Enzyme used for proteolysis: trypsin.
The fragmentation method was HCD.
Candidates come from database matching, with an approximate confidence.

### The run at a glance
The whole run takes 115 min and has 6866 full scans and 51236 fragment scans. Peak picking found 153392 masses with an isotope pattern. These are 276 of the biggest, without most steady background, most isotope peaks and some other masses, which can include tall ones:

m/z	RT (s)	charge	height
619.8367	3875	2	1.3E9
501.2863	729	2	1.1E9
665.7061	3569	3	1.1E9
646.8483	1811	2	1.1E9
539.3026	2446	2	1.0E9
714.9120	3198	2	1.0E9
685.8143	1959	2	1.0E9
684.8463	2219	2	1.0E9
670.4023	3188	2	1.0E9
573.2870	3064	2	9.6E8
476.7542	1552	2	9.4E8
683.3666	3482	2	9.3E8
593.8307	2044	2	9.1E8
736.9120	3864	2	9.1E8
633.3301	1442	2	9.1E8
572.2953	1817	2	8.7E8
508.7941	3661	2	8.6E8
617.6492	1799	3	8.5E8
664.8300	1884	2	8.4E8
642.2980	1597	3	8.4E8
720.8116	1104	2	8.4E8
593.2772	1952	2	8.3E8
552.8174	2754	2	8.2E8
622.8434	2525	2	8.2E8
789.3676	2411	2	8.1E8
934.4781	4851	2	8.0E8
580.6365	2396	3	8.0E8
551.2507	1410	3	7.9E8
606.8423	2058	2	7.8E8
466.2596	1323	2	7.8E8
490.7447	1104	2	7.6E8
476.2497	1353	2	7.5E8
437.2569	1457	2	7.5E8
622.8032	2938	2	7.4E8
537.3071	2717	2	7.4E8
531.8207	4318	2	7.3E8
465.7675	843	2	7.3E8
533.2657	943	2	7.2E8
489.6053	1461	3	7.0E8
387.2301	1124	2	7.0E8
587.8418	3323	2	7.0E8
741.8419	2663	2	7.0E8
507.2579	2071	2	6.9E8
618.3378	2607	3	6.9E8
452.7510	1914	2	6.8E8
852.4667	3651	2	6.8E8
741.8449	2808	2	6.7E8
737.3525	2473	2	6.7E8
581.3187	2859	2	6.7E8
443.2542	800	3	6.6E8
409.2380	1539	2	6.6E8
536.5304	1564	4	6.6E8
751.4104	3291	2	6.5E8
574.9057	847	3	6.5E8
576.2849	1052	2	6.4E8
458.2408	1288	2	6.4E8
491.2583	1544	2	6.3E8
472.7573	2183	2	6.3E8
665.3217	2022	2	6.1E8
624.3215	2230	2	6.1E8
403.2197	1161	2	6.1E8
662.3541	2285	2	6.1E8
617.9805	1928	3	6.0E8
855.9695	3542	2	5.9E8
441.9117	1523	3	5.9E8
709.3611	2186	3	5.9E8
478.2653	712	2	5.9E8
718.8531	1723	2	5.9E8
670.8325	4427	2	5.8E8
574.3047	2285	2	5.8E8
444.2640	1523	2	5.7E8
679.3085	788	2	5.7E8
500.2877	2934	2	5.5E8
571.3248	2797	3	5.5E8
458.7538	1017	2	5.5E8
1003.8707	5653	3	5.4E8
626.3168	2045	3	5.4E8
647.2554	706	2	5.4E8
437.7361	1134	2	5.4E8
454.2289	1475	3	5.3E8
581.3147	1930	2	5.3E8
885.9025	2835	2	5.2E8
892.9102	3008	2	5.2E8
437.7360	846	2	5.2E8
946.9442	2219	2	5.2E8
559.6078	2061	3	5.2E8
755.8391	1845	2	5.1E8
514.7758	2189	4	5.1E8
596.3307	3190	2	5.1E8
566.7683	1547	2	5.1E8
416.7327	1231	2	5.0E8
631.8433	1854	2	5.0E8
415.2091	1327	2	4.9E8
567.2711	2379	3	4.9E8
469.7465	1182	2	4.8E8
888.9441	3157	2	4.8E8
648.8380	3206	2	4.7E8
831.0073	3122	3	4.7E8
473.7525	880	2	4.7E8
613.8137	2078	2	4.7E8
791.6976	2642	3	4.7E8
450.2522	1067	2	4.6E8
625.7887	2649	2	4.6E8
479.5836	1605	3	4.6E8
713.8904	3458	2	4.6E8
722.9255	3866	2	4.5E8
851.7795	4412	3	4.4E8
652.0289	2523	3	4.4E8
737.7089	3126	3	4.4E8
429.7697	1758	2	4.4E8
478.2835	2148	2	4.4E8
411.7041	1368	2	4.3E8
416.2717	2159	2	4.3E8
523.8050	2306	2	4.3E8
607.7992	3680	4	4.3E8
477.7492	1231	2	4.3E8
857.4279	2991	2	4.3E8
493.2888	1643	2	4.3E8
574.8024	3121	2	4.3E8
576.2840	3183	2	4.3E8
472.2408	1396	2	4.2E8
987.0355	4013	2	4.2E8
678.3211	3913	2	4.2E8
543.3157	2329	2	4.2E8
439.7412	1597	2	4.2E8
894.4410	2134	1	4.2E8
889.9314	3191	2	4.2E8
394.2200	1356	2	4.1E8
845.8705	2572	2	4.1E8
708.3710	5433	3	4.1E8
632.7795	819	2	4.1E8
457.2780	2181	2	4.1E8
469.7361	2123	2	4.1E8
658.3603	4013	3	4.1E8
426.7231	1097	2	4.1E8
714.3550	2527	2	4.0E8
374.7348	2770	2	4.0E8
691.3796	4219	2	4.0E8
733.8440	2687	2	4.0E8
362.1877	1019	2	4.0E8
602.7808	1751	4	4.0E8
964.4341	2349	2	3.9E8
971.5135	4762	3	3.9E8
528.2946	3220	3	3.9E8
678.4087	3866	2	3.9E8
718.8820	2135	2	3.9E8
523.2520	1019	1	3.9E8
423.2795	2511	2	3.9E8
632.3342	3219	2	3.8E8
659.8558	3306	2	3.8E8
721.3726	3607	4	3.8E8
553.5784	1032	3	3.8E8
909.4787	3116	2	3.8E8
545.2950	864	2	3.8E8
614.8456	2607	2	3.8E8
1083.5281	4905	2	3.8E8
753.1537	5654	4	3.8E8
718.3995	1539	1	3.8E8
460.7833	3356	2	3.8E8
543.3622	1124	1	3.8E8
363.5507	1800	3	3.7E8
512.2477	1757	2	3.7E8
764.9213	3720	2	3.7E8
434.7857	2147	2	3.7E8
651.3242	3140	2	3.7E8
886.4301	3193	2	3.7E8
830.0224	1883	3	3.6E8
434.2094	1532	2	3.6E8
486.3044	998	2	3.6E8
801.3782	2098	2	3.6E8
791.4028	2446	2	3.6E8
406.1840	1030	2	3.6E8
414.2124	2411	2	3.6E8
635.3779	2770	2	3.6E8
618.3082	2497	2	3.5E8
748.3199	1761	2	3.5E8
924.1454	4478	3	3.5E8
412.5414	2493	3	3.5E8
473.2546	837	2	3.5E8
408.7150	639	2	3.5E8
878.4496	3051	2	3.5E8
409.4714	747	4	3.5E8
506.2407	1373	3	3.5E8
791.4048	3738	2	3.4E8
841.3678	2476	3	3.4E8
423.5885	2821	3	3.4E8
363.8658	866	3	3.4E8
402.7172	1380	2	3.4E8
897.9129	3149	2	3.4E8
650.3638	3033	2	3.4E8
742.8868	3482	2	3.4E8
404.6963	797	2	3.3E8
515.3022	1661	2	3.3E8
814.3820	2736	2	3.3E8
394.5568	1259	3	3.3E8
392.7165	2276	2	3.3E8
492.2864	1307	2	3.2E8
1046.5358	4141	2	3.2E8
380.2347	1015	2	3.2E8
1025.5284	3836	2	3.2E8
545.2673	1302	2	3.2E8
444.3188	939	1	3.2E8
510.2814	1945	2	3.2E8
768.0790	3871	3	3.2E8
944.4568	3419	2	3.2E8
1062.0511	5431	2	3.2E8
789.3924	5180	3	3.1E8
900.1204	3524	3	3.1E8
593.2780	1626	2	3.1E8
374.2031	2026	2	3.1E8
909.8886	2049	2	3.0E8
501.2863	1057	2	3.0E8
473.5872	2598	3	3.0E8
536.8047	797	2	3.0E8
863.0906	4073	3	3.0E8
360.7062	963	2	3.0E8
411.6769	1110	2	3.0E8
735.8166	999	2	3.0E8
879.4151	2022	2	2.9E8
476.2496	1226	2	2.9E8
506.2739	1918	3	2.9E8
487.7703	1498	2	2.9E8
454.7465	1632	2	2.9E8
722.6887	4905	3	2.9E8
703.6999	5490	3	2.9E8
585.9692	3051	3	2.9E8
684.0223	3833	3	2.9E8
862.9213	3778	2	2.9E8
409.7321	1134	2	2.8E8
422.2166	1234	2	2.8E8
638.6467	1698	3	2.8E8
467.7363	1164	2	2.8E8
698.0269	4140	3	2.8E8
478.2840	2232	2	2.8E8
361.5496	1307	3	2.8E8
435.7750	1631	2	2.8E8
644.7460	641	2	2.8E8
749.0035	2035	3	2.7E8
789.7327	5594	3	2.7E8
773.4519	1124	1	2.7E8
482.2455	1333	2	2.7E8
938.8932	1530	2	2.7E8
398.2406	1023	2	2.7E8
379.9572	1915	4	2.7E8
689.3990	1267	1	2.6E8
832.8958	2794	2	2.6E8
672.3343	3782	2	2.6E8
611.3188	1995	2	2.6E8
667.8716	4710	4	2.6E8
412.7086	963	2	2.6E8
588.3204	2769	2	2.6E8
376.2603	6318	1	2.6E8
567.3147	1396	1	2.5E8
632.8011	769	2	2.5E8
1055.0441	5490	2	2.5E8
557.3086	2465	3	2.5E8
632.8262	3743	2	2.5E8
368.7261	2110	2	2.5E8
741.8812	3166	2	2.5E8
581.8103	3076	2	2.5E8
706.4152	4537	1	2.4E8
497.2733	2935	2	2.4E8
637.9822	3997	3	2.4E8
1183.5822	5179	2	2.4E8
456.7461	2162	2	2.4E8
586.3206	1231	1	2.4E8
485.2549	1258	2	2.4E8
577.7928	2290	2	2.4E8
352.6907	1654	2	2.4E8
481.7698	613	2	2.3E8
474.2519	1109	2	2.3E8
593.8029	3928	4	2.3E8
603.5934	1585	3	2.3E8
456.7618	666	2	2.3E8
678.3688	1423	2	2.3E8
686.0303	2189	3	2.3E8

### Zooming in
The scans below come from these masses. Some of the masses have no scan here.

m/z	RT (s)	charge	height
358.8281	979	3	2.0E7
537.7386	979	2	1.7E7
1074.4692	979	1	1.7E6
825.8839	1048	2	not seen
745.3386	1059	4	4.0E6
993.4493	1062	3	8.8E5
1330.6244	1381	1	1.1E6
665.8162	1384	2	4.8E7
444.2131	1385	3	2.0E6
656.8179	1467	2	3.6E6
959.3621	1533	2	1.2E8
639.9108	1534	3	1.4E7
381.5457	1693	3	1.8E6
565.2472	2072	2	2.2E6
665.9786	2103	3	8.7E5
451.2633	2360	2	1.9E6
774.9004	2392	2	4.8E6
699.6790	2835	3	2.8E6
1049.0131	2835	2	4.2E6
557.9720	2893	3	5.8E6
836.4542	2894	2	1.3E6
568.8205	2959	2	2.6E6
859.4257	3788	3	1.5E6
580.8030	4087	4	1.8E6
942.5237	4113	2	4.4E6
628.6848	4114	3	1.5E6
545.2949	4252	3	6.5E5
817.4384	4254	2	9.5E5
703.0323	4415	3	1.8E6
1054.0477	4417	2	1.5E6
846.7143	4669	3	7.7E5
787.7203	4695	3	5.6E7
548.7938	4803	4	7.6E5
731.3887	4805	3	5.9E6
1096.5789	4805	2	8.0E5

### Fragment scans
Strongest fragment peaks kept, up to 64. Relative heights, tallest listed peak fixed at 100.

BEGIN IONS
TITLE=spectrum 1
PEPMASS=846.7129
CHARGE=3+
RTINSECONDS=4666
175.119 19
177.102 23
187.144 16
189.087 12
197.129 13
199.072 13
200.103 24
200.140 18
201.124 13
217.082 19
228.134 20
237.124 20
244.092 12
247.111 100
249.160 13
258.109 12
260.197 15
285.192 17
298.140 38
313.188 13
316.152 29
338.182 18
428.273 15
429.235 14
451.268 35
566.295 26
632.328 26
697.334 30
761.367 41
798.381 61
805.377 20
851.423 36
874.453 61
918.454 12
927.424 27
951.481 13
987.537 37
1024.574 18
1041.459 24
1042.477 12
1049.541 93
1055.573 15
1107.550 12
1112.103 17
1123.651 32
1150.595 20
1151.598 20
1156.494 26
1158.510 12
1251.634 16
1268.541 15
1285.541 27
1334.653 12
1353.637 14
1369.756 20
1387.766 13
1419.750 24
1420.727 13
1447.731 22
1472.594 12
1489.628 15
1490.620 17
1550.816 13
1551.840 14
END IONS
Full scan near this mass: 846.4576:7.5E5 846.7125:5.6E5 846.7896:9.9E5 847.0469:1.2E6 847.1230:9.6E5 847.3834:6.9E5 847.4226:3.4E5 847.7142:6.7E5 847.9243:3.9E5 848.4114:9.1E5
Peptide: LTQEAFDIMGFEDNETMDLYR
ID confidence: 0.99
Fragment annotation: 175.119 y1, 187.144 a2, 197.129 b2-H2O, 338.182 y2, 451.268 y3, 566.295 y4, 697.334 y5, 798.381 y6, 805.377 b7, 918.454 b8, 927.424 y7, 1041.459 y8, 1156.494 y9, 1285.541 y10, 1472.594 y12-NH3, 1489.628 y12, 1490.620 y12 iso1
Probably co-isolated: DTVLIRPQTVYTYILENEELK, 3+, precursor 846.46. Ions: 217.082 b2, 260.197 y2, 316.152 b3, 429.235 b4, 632.328 y5, 761.367 y6, 874.453 y7, 987.537 y8, 1024.574 b9, 1123.651 b10, 1150.595 y9, 1387.766 b12, 1550.816 b13

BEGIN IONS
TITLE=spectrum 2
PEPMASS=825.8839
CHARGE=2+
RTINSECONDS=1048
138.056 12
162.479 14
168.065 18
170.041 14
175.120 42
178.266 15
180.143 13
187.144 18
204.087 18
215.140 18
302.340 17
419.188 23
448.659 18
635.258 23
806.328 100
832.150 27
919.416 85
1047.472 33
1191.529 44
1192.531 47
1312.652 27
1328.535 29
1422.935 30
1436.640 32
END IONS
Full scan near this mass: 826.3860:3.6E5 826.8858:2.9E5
Peptide: LTSGTGSQLGNTDEDR
ID confidence: 0.99
Fragment annotation: 175.120 y1, 187.144 a2, 215.140 b2, 419.188 y3, 635.258 y5, 806.328 y7, 919.416 y8, 1047.472 y9, 1191.529 y11, 1192.531 y11 iso1, 1436.640 y14

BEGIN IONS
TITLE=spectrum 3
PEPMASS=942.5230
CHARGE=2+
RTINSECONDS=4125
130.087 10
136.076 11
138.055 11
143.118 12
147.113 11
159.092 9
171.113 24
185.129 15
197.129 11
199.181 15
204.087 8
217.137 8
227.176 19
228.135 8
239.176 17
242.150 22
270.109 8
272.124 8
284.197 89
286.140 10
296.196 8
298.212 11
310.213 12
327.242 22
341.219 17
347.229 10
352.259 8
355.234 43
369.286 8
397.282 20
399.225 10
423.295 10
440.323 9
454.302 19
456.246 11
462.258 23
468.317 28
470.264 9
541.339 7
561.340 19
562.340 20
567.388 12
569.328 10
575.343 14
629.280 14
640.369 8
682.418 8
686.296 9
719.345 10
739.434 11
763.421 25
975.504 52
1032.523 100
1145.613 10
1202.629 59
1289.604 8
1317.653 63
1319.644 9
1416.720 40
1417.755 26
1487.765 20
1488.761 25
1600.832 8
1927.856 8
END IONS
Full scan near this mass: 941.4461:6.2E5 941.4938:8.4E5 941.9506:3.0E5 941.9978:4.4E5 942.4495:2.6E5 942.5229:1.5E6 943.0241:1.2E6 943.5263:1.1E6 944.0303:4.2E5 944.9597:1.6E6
Peptide: GLILAVDGLGPDSTIDSIK
ID confidence: 0.99
Fragment annotation: 130.087 y1-NH3, 143.118 a2, 147.113 y1, 171.113 b2, 185.129 internal-LA, 199.181 internal-LI-CO, 227.176 internal-LI, 228.135 internal-GLG, 270.109 internal-GPD, 272.124 internal-VDG, 284.197 b3, 286.140 internal-AVD, 298.212 internal-ILA, 347.229 y3, 369.286 a4, 397.282 b4, 399.225 internal-LAVD, 440.323 a5, 462.258 y4, 468.317 b5, 567.388 b6, 575.343 y5, 629.280 internal-PDSTID, 682.418 b7, 739.434 b8, 763.421 y7, 975.504 y9, 1032.523 y10, 1145.613 y11, 1202.629 y12, 1317.653 y13, 1416.720 y14, 1487.765 y15, 1488.761 y15 iso1, 1600.832 y16

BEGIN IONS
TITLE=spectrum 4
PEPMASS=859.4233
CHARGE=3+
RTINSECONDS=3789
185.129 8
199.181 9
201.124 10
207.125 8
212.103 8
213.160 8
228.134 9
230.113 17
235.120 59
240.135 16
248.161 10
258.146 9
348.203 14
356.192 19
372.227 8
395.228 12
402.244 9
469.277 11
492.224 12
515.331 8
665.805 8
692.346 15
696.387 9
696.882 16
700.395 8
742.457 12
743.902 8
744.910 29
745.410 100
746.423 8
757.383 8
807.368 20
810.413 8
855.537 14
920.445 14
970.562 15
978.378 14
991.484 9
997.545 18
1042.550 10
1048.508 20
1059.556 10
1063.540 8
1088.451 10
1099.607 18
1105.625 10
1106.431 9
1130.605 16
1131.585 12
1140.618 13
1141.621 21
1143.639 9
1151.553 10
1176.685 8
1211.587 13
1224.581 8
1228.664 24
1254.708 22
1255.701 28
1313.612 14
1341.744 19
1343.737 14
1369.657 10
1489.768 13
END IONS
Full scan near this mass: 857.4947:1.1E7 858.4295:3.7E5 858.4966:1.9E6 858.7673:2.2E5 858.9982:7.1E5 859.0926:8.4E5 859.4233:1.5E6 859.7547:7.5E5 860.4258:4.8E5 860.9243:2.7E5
Peptide: KEEMSEEDQKLEEDLNLLVQR isolated at M+1
ID confidence: 0.95
Fragment annotation: 240.135 b2-H2O, 258.146 b2, 402.244 y3, 515.331 y4, 665.805 b11-NH3 2+, 742.457 y6, 855.537 y7, 970.562 y8, 978.378 b8, 1099.607 y9, 1106.431 b9, 1228.664 y10, 1341.744 y11

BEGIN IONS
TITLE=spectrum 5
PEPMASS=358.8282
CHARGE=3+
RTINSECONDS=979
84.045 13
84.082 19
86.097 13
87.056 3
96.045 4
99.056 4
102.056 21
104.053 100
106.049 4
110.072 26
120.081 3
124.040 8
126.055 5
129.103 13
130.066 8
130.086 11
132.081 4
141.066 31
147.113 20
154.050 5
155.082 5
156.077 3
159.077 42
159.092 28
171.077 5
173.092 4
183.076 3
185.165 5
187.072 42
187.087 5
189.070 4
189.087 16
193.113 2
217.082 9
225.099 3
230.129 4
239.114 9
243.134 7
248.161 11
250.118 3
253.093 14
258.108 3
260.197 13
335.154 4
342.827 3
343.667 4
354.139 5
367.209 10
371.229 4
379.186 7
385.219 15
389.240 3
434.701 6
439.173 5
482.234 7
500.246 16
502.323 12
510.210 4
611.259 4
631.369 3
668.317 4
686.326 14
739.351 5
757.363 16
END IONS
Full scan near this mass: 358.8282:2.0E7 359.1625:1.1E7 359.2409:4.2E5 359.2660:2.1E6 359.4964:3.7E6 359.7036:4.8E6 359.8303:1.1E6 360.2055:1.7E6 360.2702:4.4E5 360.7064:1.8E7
Peptide: MGEAWDHTK
ID confidence: 0.99
Fragment annotation: 84.045 immonium E-H2O, 84.082 immonium K-NH3, 102.056 immonium E, 104.053 immonium M, 110.072 immonium H, 129.103 y1-H2O, 130.086 y1-NH3, 147.113 y1, 159.077 internal-GE-CO, 159.092 immonium W, 187.072 internal-GE, 189.070 b2, 193.113 y3 2+, 225.099 internal-DH-CO, 239.114 internal-HT, 248.161 y2, 253.093 internal-DH, 258.108 internal-GEA, 335.154 y5-NH3 2+, 343.667 y5 2+, 354.139 internal-DHT, 367.209 y3-H2O, 379.186 y6 2+, 385.219 y3, 434.701 y7-H2O 2+, 439.173 internal-WDH, 482.234 y4-H2O, 500.246 y4, 510.210 internal-AWDH, 668.317 y5-H2O, 686.326 y5, 739.351 y6-H2O, 757.363 y6

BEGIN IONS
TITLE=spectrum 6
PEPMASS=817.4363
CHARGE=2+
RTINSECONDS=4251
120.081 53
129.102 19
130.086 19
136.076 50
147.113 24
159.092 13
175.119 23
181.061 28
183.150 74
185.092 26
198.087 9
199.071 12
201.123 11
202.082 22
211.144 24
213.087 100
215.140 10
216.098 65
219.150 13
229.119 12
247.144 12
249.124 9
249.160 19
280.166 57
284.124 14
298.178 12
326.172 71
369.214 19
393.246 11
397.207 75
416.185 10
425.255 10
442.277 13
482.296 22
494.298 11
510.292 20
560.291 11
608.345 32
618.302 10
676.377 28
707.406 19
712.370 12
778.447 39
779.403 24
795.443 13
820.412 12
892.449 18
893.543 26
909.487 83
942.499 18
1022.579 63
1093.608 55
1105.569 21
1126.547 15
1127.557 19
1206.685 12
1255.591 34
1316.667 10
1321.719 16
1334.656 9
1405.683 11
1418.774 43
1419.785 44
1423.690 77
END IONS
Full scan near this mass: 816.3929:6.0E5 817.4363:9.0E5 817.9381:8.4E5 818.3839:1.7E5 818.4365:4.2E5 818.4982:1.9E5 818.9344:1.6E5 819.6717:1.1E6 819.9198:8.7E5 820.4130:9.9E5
Peptide: SQPDLAIMAVNTFVK
ID confidence: 0.99
Fragment annotation: 120.081 immonium F, 129.102 y1-H2O, 130.086 y1-NH3, 147.113 y1, 198.087 b2-H2O, 199.071 b2-NH3, 216.098 b2, 326.172 internal-PDL, 393.246 y3, 397.207 internal-PDLA, 494.298 y4, 510.292 internal-PDLAI, 608.345 y5, 707.406 y6, 778.447 y7, 909.487 y8, 1022.579 y9, 1093.608 y10, 1206.685 y11, 1321.719 y12, 1418.774 y13, 1419.785 y13 iso1

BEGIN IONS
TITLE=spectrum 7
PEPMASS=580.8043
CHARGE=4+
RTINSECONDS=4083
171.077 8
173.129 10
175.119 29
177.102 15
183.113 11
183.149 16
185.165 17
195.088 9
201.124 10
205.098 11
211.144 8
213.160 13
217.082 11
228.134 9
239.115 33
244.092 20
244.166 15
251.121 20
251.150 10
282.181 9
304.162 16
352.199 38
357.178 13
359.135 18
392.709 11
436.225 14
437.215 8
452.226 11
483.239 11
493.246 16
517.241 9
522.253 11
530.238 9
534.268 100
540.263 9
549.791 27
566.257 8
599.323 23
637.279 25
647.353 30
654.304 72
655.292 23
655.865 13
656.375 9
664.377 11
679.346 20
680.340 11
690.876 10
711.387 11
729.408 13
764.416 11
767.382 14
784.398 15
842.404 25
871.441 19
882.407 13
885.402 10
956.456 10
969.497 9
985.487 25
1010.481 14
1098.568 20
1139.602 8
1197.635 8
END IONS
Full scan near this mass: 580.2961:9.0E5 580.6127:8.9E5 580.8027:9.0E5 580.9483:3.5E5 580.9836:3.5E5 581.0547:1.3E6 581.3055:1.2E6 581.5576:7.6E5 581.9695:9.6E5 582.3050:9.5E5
Peptide: THLMGNIDQLVLNSHLPFDR
ID confidence: 0.99
Fragment annotation: 175.119 y1, 183.149 internal-LP-CO, 185.165 internal-LV-CO, 211.144 internal-LP, 213.160 internal-LV, 228.134 internal-NI, 239.115 b2, 244.092 internal-DQ, 251.150 internal-HL, 352.199 b3, 357.178 internal-IDQ, 392.709 y6 2+, 436.225 y7 2+, 437.215 y3, 452.226 internal-LNSH, 483.239 b4, 493.246 y8 2+, 517.241 y4-NH3, 522.253 b5-H2O, 534.268 y4, 540.263 b5, 549.791 y9 2+, 599.323 y10 2+, 637.279 b6-NH3, 647.353 y5, 654.304 b6, 655.865 y11 2+, 711.387 y12-NH3 2+, 767.382 b7, 871.441 y7, 985.487 y8, 1010.481 b9, 1098.568 y9, 1197.635 y10

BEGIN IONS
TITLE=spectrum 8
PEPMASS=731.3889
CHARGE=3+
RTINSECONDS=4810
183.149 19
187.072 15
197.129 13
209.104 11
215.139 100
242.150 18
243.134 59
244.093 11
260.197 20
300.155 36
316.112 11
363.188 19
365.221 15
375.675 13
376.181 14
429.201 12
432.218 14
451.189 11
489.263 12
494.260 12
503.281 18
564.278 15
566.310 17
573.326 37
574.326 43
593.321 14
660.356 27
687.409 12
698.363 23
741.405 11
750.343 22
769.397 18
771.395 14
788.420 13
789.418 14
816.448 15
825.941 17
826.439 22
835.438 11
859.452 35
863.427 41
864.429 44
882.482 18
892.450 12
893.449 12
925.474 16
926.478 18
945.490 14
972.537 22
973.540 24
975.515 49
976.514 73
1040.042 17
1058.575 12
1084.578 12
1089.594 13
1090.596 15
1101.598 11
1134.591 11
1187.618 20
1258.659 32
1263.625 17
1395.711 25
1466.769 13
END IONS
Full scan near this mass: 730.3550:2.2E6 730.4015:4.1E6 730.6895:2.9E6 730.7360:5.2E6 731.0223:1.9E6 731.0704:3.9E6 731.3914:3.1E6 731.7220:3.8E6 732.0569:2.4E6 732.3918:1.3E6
Peptide: LEGELLAAHAELEEIANELK
ID confidence: 0.99
Fragment annotation: 187.072 internal-EG, 209.104 internal-AH, 215.139 a2, 243.134 b2, 244.093 internal-NE, 260.197 y2, 300.155 b3, 316.112 internal-EGE, 429.201 b4, 494.260 b10-H2O 2+, 503.281 y4, 574.326 y5, 687.409 y6, 698.363 y12 2+, 769.397 y14 2+, 816.448 y7, 825.941 y15 2+, 826.439 y15 2+ iso1, 882.482 y16 2+, 893.449 b17-H2O 2+, 945.490 y8, 975.515 y18 2+, 1040.042 y19 2+, 1058.575 y9, 1134.591 b11, 1187.618 y10, 1258.659 y11, 1395.711 y12, 1466.769 y13

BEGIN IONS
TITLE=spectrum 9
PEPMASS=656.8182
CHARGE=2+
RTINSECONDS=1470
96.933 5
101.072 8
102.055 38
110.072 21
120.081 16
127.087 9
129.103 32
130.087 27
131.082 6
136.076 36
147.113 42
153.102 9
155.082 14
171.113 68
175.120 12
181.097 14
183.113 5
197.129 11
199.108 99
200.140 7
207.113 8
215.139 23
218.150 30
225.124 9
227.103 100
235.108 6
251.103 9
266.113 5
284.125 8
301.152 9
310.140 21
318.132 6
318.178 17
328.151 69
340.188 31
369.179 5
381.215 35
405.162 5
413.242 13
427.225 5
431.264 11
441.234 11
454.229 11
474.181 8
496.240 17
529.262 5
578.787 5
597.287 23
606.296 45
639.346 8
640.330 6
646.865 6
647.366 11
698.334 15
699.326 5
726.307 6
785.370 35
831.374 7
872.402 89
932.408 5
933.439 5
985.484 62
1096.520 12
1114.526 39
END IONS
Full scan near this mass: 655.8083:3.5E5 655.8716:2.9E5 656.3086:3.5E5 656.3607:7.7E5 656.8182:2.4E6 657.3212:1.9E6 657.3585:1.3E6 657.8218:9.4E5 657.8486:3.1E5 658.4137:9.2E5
Peptide: TPELSSTTDYAK
ID confidence: 0.99
Fragment annotation: 102.055 immonium E, 129.103 y1-H2O, 130.087 y1-NH3, 136.076 immonium Y, 147.113 y1, 171.113 a2, 181.097 b2-H2O, 199.108 b2, 200.140 y2-H2O, 207.113 internal-YA-CO, 218.150 y2, 227.103 internal-PE, 235.108 internal-YA, 310.140 b3-H2O, 318.132 internal-TTD, 328.151 b3, 340.188 internal-PEL, 381.215 y3, 405.162 internal-STTD, 413.242 a4, 441.234 b4, 496.240 y4, 597.287 y5, 606.296 y11 2+, 698.334 y6, 785.370 y7, 872.402 y8, 985.484 y9, 1096.520 y10-H2O, 1114.526 y10

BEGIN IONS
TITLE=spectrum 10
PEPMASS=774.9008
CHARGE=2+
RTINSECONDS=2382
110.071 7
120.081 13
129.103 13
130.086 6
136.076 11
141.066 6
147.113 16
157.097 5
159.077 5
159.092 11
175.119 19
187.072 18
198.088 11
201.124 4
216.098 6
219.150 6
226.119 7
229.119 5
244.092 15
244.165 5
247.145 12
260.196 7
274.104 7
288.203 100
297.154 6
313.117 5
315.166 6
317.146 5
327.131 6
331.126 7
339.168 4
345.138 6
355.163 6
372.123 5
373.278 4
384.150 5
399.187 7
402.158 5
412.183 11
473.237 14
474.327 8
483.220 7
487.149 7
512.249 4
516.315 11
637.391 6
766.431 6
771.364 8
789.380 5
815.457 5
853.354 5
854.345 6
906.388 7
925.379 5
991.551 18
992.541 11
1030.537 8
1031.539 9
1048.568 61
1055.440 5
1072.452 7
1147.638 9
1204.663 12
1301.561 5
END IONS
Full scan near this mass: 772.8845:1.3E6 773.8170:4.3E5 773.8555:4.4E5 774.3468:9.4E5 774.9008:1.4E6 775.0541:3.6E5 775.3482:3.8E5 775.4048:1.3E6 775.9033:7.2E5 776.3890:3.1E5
Peptide: ASGEGVGPQEYTLIK
ID confidence: 0.99
Fragment annotation: 129.103 y1-H2O, 130.086 y1-NH3, 136.076 immonium Y, 141.066 b2-H2O, 147.113 y1, 159.077 b2, 198.088 b3-H2O, 216.098 b3, 244.092 internal-GEG, 260.196 y2, 274.104 internal-SGE, 317.146 a4, 327.131 b4-H2O, 331.126 internal-SGEG, 345.138 b4, 355.163 internal-PQE, 373.278 y3, 384.150 b5-H2O, 402.158 b5, 412.183 internal-GPQE, 474.327 y4, 483.220 b6-H2O, 637.391 y5, 766.431 y6, 991.551 y8, 1030.537 y9-H2O, 1031.539 y9-NH3, 1048.568 y9, 1147.638 y10, 1204.663 y11

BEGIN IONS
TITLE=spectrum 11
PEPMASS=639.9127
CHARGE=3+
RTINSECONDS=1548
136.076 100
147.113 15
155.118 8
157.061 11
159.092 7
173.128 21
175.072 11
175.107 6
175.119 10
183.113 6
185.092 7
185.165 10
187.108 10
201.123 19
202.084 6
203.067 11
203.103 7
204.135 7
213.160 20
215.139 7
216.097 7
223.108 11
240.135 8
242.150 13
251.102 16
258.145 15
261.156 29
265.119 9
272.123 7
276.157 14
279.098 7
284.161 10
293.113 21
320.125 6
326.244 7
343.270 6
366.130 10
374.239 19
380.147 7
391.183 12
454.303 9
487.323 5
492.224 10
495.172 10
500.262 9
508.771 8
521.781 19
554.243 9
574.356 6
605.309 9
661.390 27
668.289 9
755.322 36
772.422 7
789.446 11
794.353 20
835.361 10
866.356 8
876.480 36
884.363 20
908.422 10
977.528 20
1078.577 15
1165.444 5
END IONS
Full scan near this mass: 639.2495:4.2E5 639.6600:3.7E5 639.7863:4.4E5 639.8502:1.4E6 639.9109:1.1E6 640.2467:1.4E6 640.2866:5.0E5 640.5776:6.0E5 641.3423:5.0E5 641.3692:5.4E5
Peptide: SDYESSSDYESNYDEK
ID confidence: 0.99
Fragment annotation: 136.076 immonium Y, 147.113 y1, 175.072 a2, 203.067 b2, 258.145 y2-H2O, 276.157 y2, 366.130 b3, 380.147 internal-YES, 391.183 y3, 495.172 b4, 554.243 y4, 668.289 y5, 755.322 y6, 866.356 y7-H2O, 884.363 y7
Probably co-isolated: LSTTSQSSILGGK, 2+, precursor 639.85. Ions: 201.123 b2, 204.135 y2, 261.156 y3, 374.239 y4, 487.323 y5, 574.356 y6, 661.390 y7, 789.446 y8, 876.480 y9, 977.528 y10, 1078.577 y11

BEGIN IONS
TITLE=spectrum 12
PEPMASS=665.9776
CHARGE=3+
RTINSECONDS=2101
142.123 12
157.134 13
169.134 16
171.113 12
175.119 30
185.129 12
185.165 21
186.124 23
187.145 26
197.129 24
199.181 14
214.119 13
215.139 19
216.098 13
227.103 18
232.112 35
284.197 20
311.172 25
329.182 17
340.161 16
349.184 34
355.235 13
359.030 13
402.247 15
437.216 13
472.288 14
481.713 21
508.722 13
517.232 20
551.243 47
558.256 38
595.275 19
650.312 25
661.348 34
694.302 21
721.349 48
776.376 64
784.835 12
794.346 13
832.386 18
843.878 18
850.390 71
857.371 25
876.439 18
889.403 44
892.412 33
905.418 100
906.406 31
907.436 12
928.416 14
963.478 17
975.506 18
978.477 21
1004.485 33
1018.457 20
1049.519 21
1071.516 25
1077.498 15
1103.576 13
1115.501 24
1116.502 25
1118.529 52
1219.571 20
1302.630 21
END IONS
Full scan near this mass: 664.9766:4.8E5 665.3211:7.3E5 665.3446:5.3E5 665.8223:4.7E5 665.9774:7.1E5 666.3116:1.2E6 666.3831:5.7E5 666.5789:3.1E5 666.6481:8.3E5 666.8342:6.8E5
Peptide: C[Carbamidomethyl]PIDAHPGNAIEAVSDSSR
ID confidence: 0.99
Fragment annotation: 175.119 y1, 340.161 internal-PGNA, 349.184 y3, 437.216 internal-IDAH, 481.713 b9 2+, 508.722 b10-NH3 2+, 517.232 b10 2+, 551.243 y5, 650.312 y6, 694.302 b6, 721.349 y7, 832.386 y8-H2O, 850.390 y8, 963.478 y9, 1302.630 y13

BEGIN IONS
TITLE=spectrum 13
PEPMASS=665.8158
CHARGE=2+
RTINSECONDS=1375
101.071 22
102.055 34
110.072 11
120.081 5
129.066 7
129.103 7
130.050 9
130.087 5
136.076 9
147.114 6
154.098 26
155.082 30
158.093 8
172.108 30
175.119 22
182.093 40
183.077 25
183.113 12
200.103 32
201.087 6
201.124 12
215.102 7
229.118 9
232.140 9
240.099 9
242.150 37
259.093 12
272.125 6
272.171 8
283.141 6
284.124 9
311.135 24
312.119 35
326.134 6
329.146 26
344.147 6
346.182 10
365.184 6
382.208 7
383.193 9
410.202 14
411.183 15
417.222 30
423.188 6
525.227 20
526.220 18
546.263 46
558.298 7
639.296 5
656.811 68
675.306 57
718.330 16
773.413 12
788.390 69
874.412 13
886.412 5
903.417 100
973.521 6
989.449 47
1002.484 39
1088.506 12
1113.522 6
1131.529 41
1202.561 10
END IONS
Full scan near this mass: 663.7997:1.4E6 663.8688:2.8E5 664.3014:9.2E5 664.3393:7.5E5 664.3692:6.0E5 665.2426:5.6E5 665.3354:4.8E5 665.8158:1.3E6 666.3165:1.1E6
Peptide: QAEVDLEEANGR
ID confidence: 0.99
Fragment annotation: 101.071 a1, 102.055 immonium E, 158.093 y1-NH3, 172.108 a2, 175.119 y1, 182.093 b2-H2O, 183.077 b2-NH3, 200.103 b2, 201.087 internal-AE, 201.124 internal-EV-CO, 215.102 internal-VD, 229.118 internal-EV, 232.140 y2, 259.093 internal-EE, 311.135 b3-H2O, 312.119 b3-NH3, 326.134 internal-EVD-H2O, 329.146 b3, 344.147 internal-EVD, 346.182 y3, 410.202 b4-H2O, 411.183 b4-NH3, 417.222 y4, 525.227 b5-H2O, 526.220 b5-NH3, 546.263 y5, 639.296 b6-NH3, 656.811 precursor-H2O 2+, 675.306 y6, 788.390 y7, 903.417 y8, 1002.484 y9, 1113.522 y10-H2O, 1131.529 y10, 1202.561 y11

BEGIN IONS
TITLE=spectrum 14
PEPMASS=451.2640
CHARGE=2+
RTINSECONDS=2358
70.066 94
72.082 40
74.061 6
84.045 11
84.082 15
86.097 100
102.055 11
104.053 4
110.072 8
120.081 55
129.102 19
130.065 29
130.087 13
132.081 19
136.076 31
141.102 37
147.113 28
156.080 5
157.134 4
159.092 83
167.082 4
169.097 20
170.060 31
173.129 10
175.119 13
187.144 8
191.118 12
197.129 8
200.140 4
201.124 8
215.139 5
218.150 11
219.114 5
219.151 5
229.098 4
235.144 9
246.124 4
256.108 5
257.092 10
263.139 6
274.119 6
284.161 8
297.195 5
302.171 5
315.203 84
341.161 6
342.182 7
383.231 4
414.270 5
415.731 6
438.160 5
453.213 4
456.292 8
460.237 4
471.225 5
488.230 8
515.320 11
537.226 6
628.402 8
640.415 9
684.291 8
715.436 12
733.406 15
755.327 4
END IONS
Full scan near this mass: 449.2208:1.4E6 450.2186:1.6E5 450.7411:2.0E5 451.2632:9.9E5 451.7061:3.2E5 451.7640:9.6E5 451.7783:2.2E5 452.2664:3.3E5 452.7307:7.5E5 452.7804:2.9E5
Peptide: WSITVPAK
ID confidence: 0.99
Fragment annotation: 70.066 immonium P, 72.082 immonium V, 74.061 immonium T, 84.082 immonium K-NH3, 86.097 immonium L/I, 129.102 y1-H2O, 130.087 y1-NH3, 141.102 internal-PA-CO, 147.113 y1, 159.092 immonium W, 169.097 internal-PA, 187.144 internal-IT-CO, 197.129 internal-VP, 200.140 y2-H2O, 201.124 y2-NH3, 215.139 internal-IT, 218.150 y2, 246.124 a2, 256.108 b2-H2O, 274.119 b2, 284.161 internal-SIT-H2O, 297.195 y3-H2O, 302.171 internal-SIT, 315.203 y3, 414.270 y4, 515.320 y5, 628.402 y6, 715.436 y7

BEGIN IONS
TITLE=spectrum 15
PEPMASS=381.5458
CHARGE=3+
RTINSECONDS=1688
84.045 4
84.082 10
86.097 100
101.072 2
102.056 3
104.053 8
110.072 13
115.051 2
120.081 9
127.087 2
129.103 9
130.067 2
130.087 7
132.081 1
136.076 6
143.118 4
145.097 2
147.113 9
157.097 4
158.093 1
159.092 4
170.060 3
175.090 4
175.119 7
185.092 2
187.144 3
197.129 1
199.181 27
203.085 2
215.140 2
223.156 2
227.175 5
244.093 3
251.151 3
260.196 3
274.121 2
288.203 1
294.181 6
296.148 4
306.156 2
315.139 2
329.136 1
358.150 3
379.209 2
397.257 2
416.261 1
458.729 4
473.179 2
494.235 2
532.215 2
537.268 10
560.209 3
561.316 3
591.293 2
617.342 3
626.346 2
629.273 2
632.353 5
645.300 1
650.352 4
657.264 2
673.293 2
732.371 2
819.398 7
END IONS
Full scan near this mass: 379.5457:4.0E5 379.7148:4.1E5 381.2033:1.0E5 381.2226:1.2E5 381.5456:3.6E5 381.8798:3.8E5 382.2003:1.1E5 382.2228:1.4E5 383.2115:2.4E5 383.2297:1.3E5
Peptide: LLPSDGYHIK
ID confidence: 0.99
Fragment annotation: 84.082 immonium K-NH3, 86.097 immonium L/I, 110.072 immonium H, 129.103 y1-H2O, 130.087 y1-NH3, 136.076 immonium Y, 147.113 y1, 157.097 internal-PS-CO, 185.092 internal-PS, 199.181 a2, 223.156 internal-HI-CO, 227.175 b2, 251.151 internal-HI, 260.196 y2, 306.156 y8 3+, 358.150 internal-GYH, 397.257 y3, 458.729 y8 2+, 473.179 internal-DGYH, 617.342 y5, 657.264 internal-PSDGYH, 732.371 y6, 819.398 y7

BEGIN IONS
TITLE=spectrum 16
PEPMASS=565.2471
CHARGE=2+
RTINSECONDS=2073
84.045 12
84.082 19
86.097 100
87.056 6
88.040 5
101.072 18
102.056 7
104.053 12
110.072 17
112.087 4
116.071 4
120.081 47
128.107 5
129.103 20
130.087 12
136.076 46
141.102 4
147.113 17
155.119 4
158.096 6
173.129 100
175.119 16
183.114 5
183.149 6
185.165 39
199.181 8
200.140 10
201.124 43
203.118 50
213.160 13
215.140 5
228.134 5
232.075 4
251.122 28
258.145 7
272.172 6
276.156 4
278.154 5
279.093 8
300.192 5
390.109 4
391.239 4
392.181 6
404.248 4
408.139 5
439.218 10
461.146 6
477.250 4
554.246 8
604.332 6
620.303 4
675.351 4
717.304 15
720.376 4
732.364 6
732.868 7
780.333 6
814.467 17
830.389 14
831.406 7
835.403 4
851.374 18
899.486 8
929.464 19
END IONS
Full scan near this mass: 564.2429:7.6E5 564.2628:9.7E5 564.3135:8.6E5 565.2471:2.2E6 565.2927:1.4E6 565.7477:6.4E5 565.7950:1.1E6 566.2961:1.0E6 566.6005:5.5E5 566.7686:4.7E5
Peptide: FMAC[Carbamidomethyl]NDLMK
ID confidence: 0.99
Fragment annotation: 84.082 immonium K-NH3, 86.097 immonium L/I, 87.056 immonium N, 88.040 immonium D, 104.053 immonium M, 120.081 immonium F, 129.103 y1-H2O, 130.087 y1-NH3, 147.113 y1, 251.122 a2, 278.154 y2, 390.109 internal-C[Carbamidomethyl]ND, 391.239 y3, 461.146 internal-AC[Carbamidomethyl]ND, 620.303 y5, 780.333 y6, 851.374 y7

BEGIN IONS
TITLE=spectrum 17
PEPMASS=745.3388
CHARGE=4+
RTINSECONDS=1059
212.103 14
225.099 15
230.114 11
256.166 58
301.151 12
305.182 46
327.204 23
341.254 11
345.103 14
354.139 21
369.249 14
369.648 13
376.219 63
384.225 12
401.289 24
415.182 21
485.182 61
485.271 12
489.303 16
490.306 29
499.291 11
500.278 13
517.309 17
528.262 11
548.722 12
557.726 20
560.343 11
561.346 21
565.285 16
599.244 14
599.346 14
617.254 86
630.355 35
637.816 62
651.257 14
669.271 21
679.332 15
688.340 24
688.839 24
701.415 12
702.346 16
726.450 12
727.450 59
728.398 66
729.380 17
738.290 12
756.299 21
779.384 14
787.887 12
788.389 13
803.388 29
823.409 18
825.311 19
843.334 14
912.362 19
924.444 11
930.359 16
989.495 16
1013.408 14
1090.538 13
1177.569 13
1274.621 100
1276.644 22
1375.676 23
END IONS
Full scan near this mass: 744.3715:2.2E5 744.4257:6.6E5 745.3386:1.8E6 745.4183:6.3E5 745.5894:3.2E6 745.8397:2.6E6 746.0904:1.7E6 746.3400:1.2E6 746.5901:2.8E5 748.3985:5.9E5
Peptide: HSEMPSSSSTTNSAAQTPSTSVTHSTTEK
ID confidence: 0.99
Fragment annotation: 212.103 internal-QT-H2O, 225.099 b2, 230.114 internal-QT, 301.151 internal-AQT, 354.139 b3, 369.648 b7-H2O 2+, 485.182 b4, 557.726 b11-H2O 2+, 565.285 y5, 637.816 y12 2+, 651.257 b6-H2O, 669.271 b6, 679.332 y13-H2O 2+, 688.340 y13 2+, 688.839 y13 2+ iso1, 702.346 y6, 738.290 b7-H2O, 756.299 b7, 779.384 y15-NH3 2+, 787.887 y15 2+, 788.389 y15 2+ iso1, 803.388 y7, 823.409 y16 2+, 825.311 b8-H2O, 843.334 b8, 912.362 b9-H2O, 930.359 b9, 989.495 y9, 1013.408 b10-H2O, 1090.538 y10, 1177.569 y11, 1274.621 y12, 1375.676 y13

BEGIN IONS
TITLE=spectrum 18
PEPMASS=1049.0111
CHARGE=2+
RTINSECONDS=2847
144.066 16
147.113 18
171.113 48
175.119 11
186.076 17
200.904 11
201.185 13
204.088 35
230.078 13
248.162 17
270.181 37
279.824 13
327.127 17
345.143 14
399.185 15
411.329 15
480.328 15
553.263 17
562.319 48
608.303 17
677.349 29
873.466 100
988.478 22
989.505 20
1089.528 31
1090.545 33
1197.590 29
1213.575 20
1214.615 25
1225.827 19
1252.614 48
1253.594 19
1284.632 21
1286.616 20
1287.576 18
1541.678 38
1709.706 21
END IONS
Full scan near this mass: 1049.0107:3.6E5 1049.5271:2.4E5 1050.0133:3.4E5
Peptide: VAVADNFQYTDPVDGSVATK
ID confidence: 0.99
Fragment annotation: 147.113 y1, 171.113 b2, 230.078 internal-DN, 248.162 y2, 270.181 b3, 553.263 b6-NH3, 562.319 y6, 677.349 y7, 873.466 y9, 988.478 y10, 1089.528 y11, 1252.614 y12

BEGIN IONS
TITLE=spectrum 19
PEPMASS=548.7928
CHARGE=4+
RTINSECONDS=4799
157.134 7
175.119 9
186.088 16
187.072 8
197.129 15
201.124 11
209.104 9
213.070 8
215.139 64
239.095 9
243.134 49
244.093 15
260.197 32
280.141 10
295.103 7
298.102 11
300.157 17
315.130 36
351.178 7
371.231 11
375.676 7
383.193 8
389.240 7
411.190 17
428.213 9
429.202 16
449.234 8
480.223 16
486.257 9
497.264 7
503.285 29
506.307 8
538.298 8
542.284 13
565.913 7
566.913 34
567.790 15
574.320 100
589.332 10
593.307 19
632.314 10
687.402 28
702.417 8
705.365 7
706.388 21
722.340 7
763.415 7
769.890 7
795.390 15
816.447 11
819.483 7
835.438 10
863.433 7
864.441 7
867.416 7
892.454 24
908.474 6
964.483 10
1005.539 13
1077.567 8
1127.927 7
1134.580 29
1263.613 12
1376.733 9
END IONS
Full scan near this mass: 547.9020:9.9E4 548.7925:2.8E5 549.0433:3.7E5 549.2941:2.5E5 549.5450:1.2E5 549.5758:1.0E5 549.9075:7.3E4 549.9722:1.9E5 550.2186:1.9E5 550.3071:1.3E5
The same neutral mass as scan 8, at another charge and at about the same time. Shared peaks include that scan's b3, b4, b11, y2, y4, y5, y6 and y7.
Peptide: LEGELLAAHAELEEIANELK
ID confidence: 0.99
Fragment annotation: 186.088 internal-AN, 187.072 internal-EG, 209.104 internal-AH, 215.139 a2, 243.134 b2, 244.093 internal-NE, 260.197 y2, 280.141 internal-AAH, 300.157 b3, 315.130 internal-ANE, 351.178 internal-AAHA, 371.231 y3-H2O, 389.240 y3, 411.190 b4-H2O, 428.213 internal-EIAN, 429.202 b4, 486.257 y4-NH3, 503.285 y4, 542.284 b5, 567.790 b11 2+, 574.320 y5, 687.402 y6, 816.447 y7, 1005.539 b10, 1134.580 b11

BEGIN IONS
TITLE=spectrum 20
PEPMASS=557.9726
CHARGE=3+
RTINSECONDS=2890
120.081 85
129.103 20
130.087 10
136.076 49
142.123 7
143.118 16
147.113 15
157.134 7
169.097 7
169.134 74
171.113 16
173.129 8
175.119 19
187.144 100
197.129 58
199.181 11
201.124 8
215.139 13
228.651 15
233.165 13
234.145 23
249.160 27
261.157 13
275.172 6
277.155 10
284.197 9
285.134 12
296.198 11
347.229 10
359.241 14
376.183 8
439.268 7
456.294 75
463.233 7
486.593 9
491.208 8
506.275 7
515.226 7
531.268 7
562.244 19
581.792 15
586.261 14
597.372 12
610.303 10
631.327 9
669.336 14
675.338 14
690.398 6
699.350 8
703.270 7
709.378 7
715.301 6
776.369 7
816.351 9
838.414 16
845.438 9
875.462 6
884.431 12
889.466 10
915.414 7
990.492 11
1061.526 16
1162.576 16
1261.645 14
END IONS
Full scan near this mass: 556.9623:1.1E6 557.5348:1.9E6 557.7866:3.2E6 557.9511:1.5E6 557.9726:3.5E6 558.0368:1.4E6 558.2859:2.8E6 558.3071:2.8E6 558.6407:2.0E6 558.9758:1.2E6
Peptide: TIPVVTADYDHIISK
ID confidence: 0.99
Fragment annotation: 129.103 y1-H2O, 130.087 y1-NH3, 136.076 immonium Y, 147.113 y1, 187.144 a2, 197.129 b2-H2O, 215.139 b2, 234.145 y2, 284.197 a3, 296.198 internal-PVV, 347.229 y3, 486.593 y13 3+, 531.268 y9 2+, 581.792 y10 2+, 597.372 y5, 631.327 y11 2+, 875.462 y7, 990.492 y8, 1061.526 y9, 1162.576 y10, 1261.645 y11

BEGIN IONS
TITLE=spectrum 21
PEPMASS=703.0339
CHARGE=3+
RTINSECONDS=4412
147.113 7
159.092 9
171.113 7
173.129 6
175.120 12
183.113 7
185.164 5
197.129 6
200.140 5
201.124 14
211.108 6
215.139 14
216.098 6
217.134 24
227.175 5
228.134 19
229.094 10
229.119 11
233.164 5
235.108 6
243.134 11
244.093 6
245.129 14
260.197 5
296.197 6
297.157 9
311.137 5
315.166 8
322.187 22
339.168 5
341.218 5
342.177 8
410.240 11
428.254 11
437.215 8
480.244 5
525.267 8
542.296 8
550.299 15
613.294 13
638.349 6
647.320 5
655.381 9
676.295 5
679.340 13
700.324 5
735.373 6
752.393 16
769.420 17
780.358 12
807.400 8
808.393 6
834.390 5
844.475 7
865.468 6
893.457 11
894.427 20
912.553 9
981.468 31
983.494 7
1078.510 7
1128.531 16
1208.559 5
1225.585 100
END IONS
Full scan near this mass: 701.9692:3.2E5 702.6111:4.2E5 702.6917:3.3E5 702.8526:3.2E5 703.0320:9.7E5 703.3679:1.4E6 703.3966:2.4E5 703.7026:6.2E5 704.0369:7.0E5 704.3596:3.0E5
Peptide: VQSLLNNIPFSSQEIDRF
ID confidence: 0.99
Fragment annotation: 173.129 internal-SL-CO, 183.113 internal-SL-H2O, 200.140 a2, 201.124 internal-SL, 211.108 b2-NH3, 215.139 internal-EI-CO, 216.098 internal-QS, 217.134 internal-PF-CO, 227.175 internal-LL, 228.134 b2, 229.094 internal-NN, 229.119 internal-ID, 235.108 internal-FS, 243.134 internal-EI, 245.129 internal-PF, 297.157 b3-H2O, 315.166 b3, 322.187 y2, 341.218 internal-LLN, 342.177 internal-LNN, 410.240 b4-H2O, 428.254 b4, 437.215 y3, 550.299 y4, 613.294 y10 2+, 638.349 b6-NH3, 655.381 b6, 676.295 internal-PFSSQE, 679.340 y5, 752.393 b7-NH3, 769.420 b7, 807.400 y6, 865.468 b8-NH3, 894.427 y7, 981.468 y8, 1128.531 y9, 1208.559 y10-NH3, 1225.585 y10

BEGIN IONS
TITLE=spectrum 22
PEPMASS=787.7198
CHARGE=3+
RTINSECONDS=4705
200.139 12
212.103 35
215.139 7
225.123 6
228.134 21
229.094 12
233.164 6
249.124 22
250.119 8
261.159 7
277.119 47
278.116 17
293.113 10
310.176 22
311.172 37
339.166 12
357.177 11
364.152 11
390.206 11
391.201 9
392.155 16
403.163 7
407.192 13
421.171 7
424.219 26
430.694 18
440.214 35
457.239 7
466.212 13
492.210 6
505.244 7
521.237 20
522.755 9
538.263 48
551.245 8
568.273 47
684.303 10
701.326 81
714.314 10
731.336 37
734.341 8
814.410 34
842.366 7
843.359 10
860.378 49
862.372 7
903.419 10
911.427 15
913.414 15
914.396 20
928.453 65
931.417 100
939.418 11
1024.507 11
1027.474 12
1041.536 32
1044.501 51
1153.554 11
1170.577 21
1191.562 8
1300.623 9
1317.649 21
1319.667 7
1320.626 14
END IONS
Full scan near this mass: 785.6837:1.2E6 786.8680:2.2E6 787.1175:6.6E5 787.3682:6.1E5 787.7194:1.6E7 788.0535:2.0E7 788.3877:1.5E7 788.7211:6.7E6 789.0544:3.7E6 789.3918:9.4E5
Peptide: none found

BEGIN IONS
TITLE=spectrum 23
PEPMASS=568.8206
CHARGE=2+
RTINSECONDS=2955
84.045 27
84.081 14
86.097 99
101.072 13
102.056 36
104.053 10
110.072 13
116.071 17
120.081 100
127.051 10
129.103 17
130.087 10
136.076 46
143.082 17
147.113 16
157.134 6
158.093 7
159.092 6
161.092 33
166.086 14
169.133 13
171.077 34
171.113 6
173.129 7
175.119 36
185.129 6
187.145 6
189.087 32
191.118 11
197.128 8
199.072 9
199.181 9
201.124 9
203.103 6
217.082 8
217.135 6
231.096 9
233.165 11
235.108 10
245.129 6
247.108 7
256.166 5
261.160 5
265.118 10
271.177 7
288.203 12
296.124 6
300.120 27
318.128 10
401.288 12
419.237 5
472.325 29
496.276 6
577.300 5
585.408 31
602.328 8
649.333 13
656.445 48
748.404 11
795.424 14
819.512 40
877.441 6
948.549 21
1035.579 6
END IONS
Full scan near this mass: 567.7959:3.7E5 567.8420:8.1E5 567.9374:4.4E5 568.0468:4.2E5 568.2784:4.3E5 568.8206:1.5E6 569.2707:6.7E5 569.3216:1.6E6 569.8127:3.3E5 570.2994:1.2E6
Peptide: TSEYALAILR
ID confidence: 0.99
Fragment annotation: 84.045 immonium E-H2O, 86.097 immonium L/I, 102.056 immonium E, 136.076 immonium Y, 157.134 internal-AL-CO, 158.093 y1-NH3, 161.092 a2, 171.077 b2-H2O, 175.119 y1, 185.129 internal-AL, 189.087 b2, 199.072 internal-SE-H2O, 217.082 internal-SE, 235.108 internal-YA, 256.166 internal-ALA, 271.177 y2-NH3, 288.203 y2, 300.120 b3-H2O, 318.128 b3, 401.288 y3, 472.325 y4, 585.408 y5, 656.445 y6, 819.512 y7, 948.549 y8, 1035.579 y9

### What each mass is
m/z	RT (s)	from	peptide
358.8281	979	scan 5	MGEAWDHTK
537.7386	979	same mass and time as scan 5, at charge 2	MGEAWDHTK
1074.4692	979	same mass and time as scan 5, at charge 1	MGEAWDHTK
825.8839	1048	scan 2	LTSGTGSQLGNTDEDR
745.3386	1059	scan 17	HSEMPSSSSTTNSAAQTPSTSVTHSTTEK
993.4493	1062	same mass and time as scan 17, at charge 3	HSEMPSSSSTTNSAAQTPSTSVTHSTTEK
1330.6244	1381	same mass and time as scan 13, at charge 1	QAEVDLEEANGR
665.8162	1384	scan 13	QAEVDLEEANGR
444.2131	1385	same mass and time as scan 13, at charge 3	QAEVDLEEANGR
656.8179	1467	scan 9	TPELSSTTDYAK
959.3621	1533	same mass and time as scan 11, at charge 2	SDYESSSDYESNYDEK
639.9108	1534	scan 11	SDYESSSDYESNYDEK
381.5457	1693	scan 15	LLPSDGYHIK
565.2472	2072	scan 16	FMAC[Carbamidomethyl]NDLMK
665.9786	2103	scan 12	C[Carbamidomethyl]PIDAHPGNAIEAVSDSSR
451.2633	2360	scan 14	WSITVPAK
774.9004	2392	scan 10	ASGEGVGPQEYTLIK
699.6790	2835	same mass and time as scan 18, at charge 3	VAVADNFQYTDPVDGSVATK
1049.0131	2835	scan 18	VAVADNFQYTDPVDGSVATK
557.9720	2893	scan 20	TIPVVTADYDHIISK
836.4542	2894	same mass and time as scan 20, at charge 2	TIPVVTADYDHIISK
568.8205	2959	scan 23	TSEYALAILR
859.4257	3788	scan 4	KEEMSEEDQKLEEDLNLLVQR isolated at M+1
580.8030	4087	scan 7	THLMGNIDQLVLNSHLPFDR
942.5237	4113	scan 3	GLILAVDGLGPDSTIDSIK
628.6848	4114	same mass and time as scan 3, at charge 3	GLILAVDGLGPDSTIDSIK
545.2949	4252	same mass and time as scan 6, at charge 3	SQPDLAIMAVNTFVK
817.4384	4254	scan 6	SQPDLAIMAVNTFVK
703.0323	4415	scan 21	VQSLLNNIPFSSQEIDRF
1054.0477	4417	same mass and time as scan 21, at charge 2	VQSLLNNIPFSSQEIDRF
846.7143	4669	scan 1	LTQEAFDIMGFEDNETMDLYR
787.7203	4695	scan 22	unknown
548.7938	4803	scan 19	LEGELLAAHAELEEIANELK
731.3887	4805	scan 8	LEGELLAAHAELEEIANELK
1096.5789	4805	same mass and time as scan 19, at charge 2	LEGELLAAHAELEEIANELK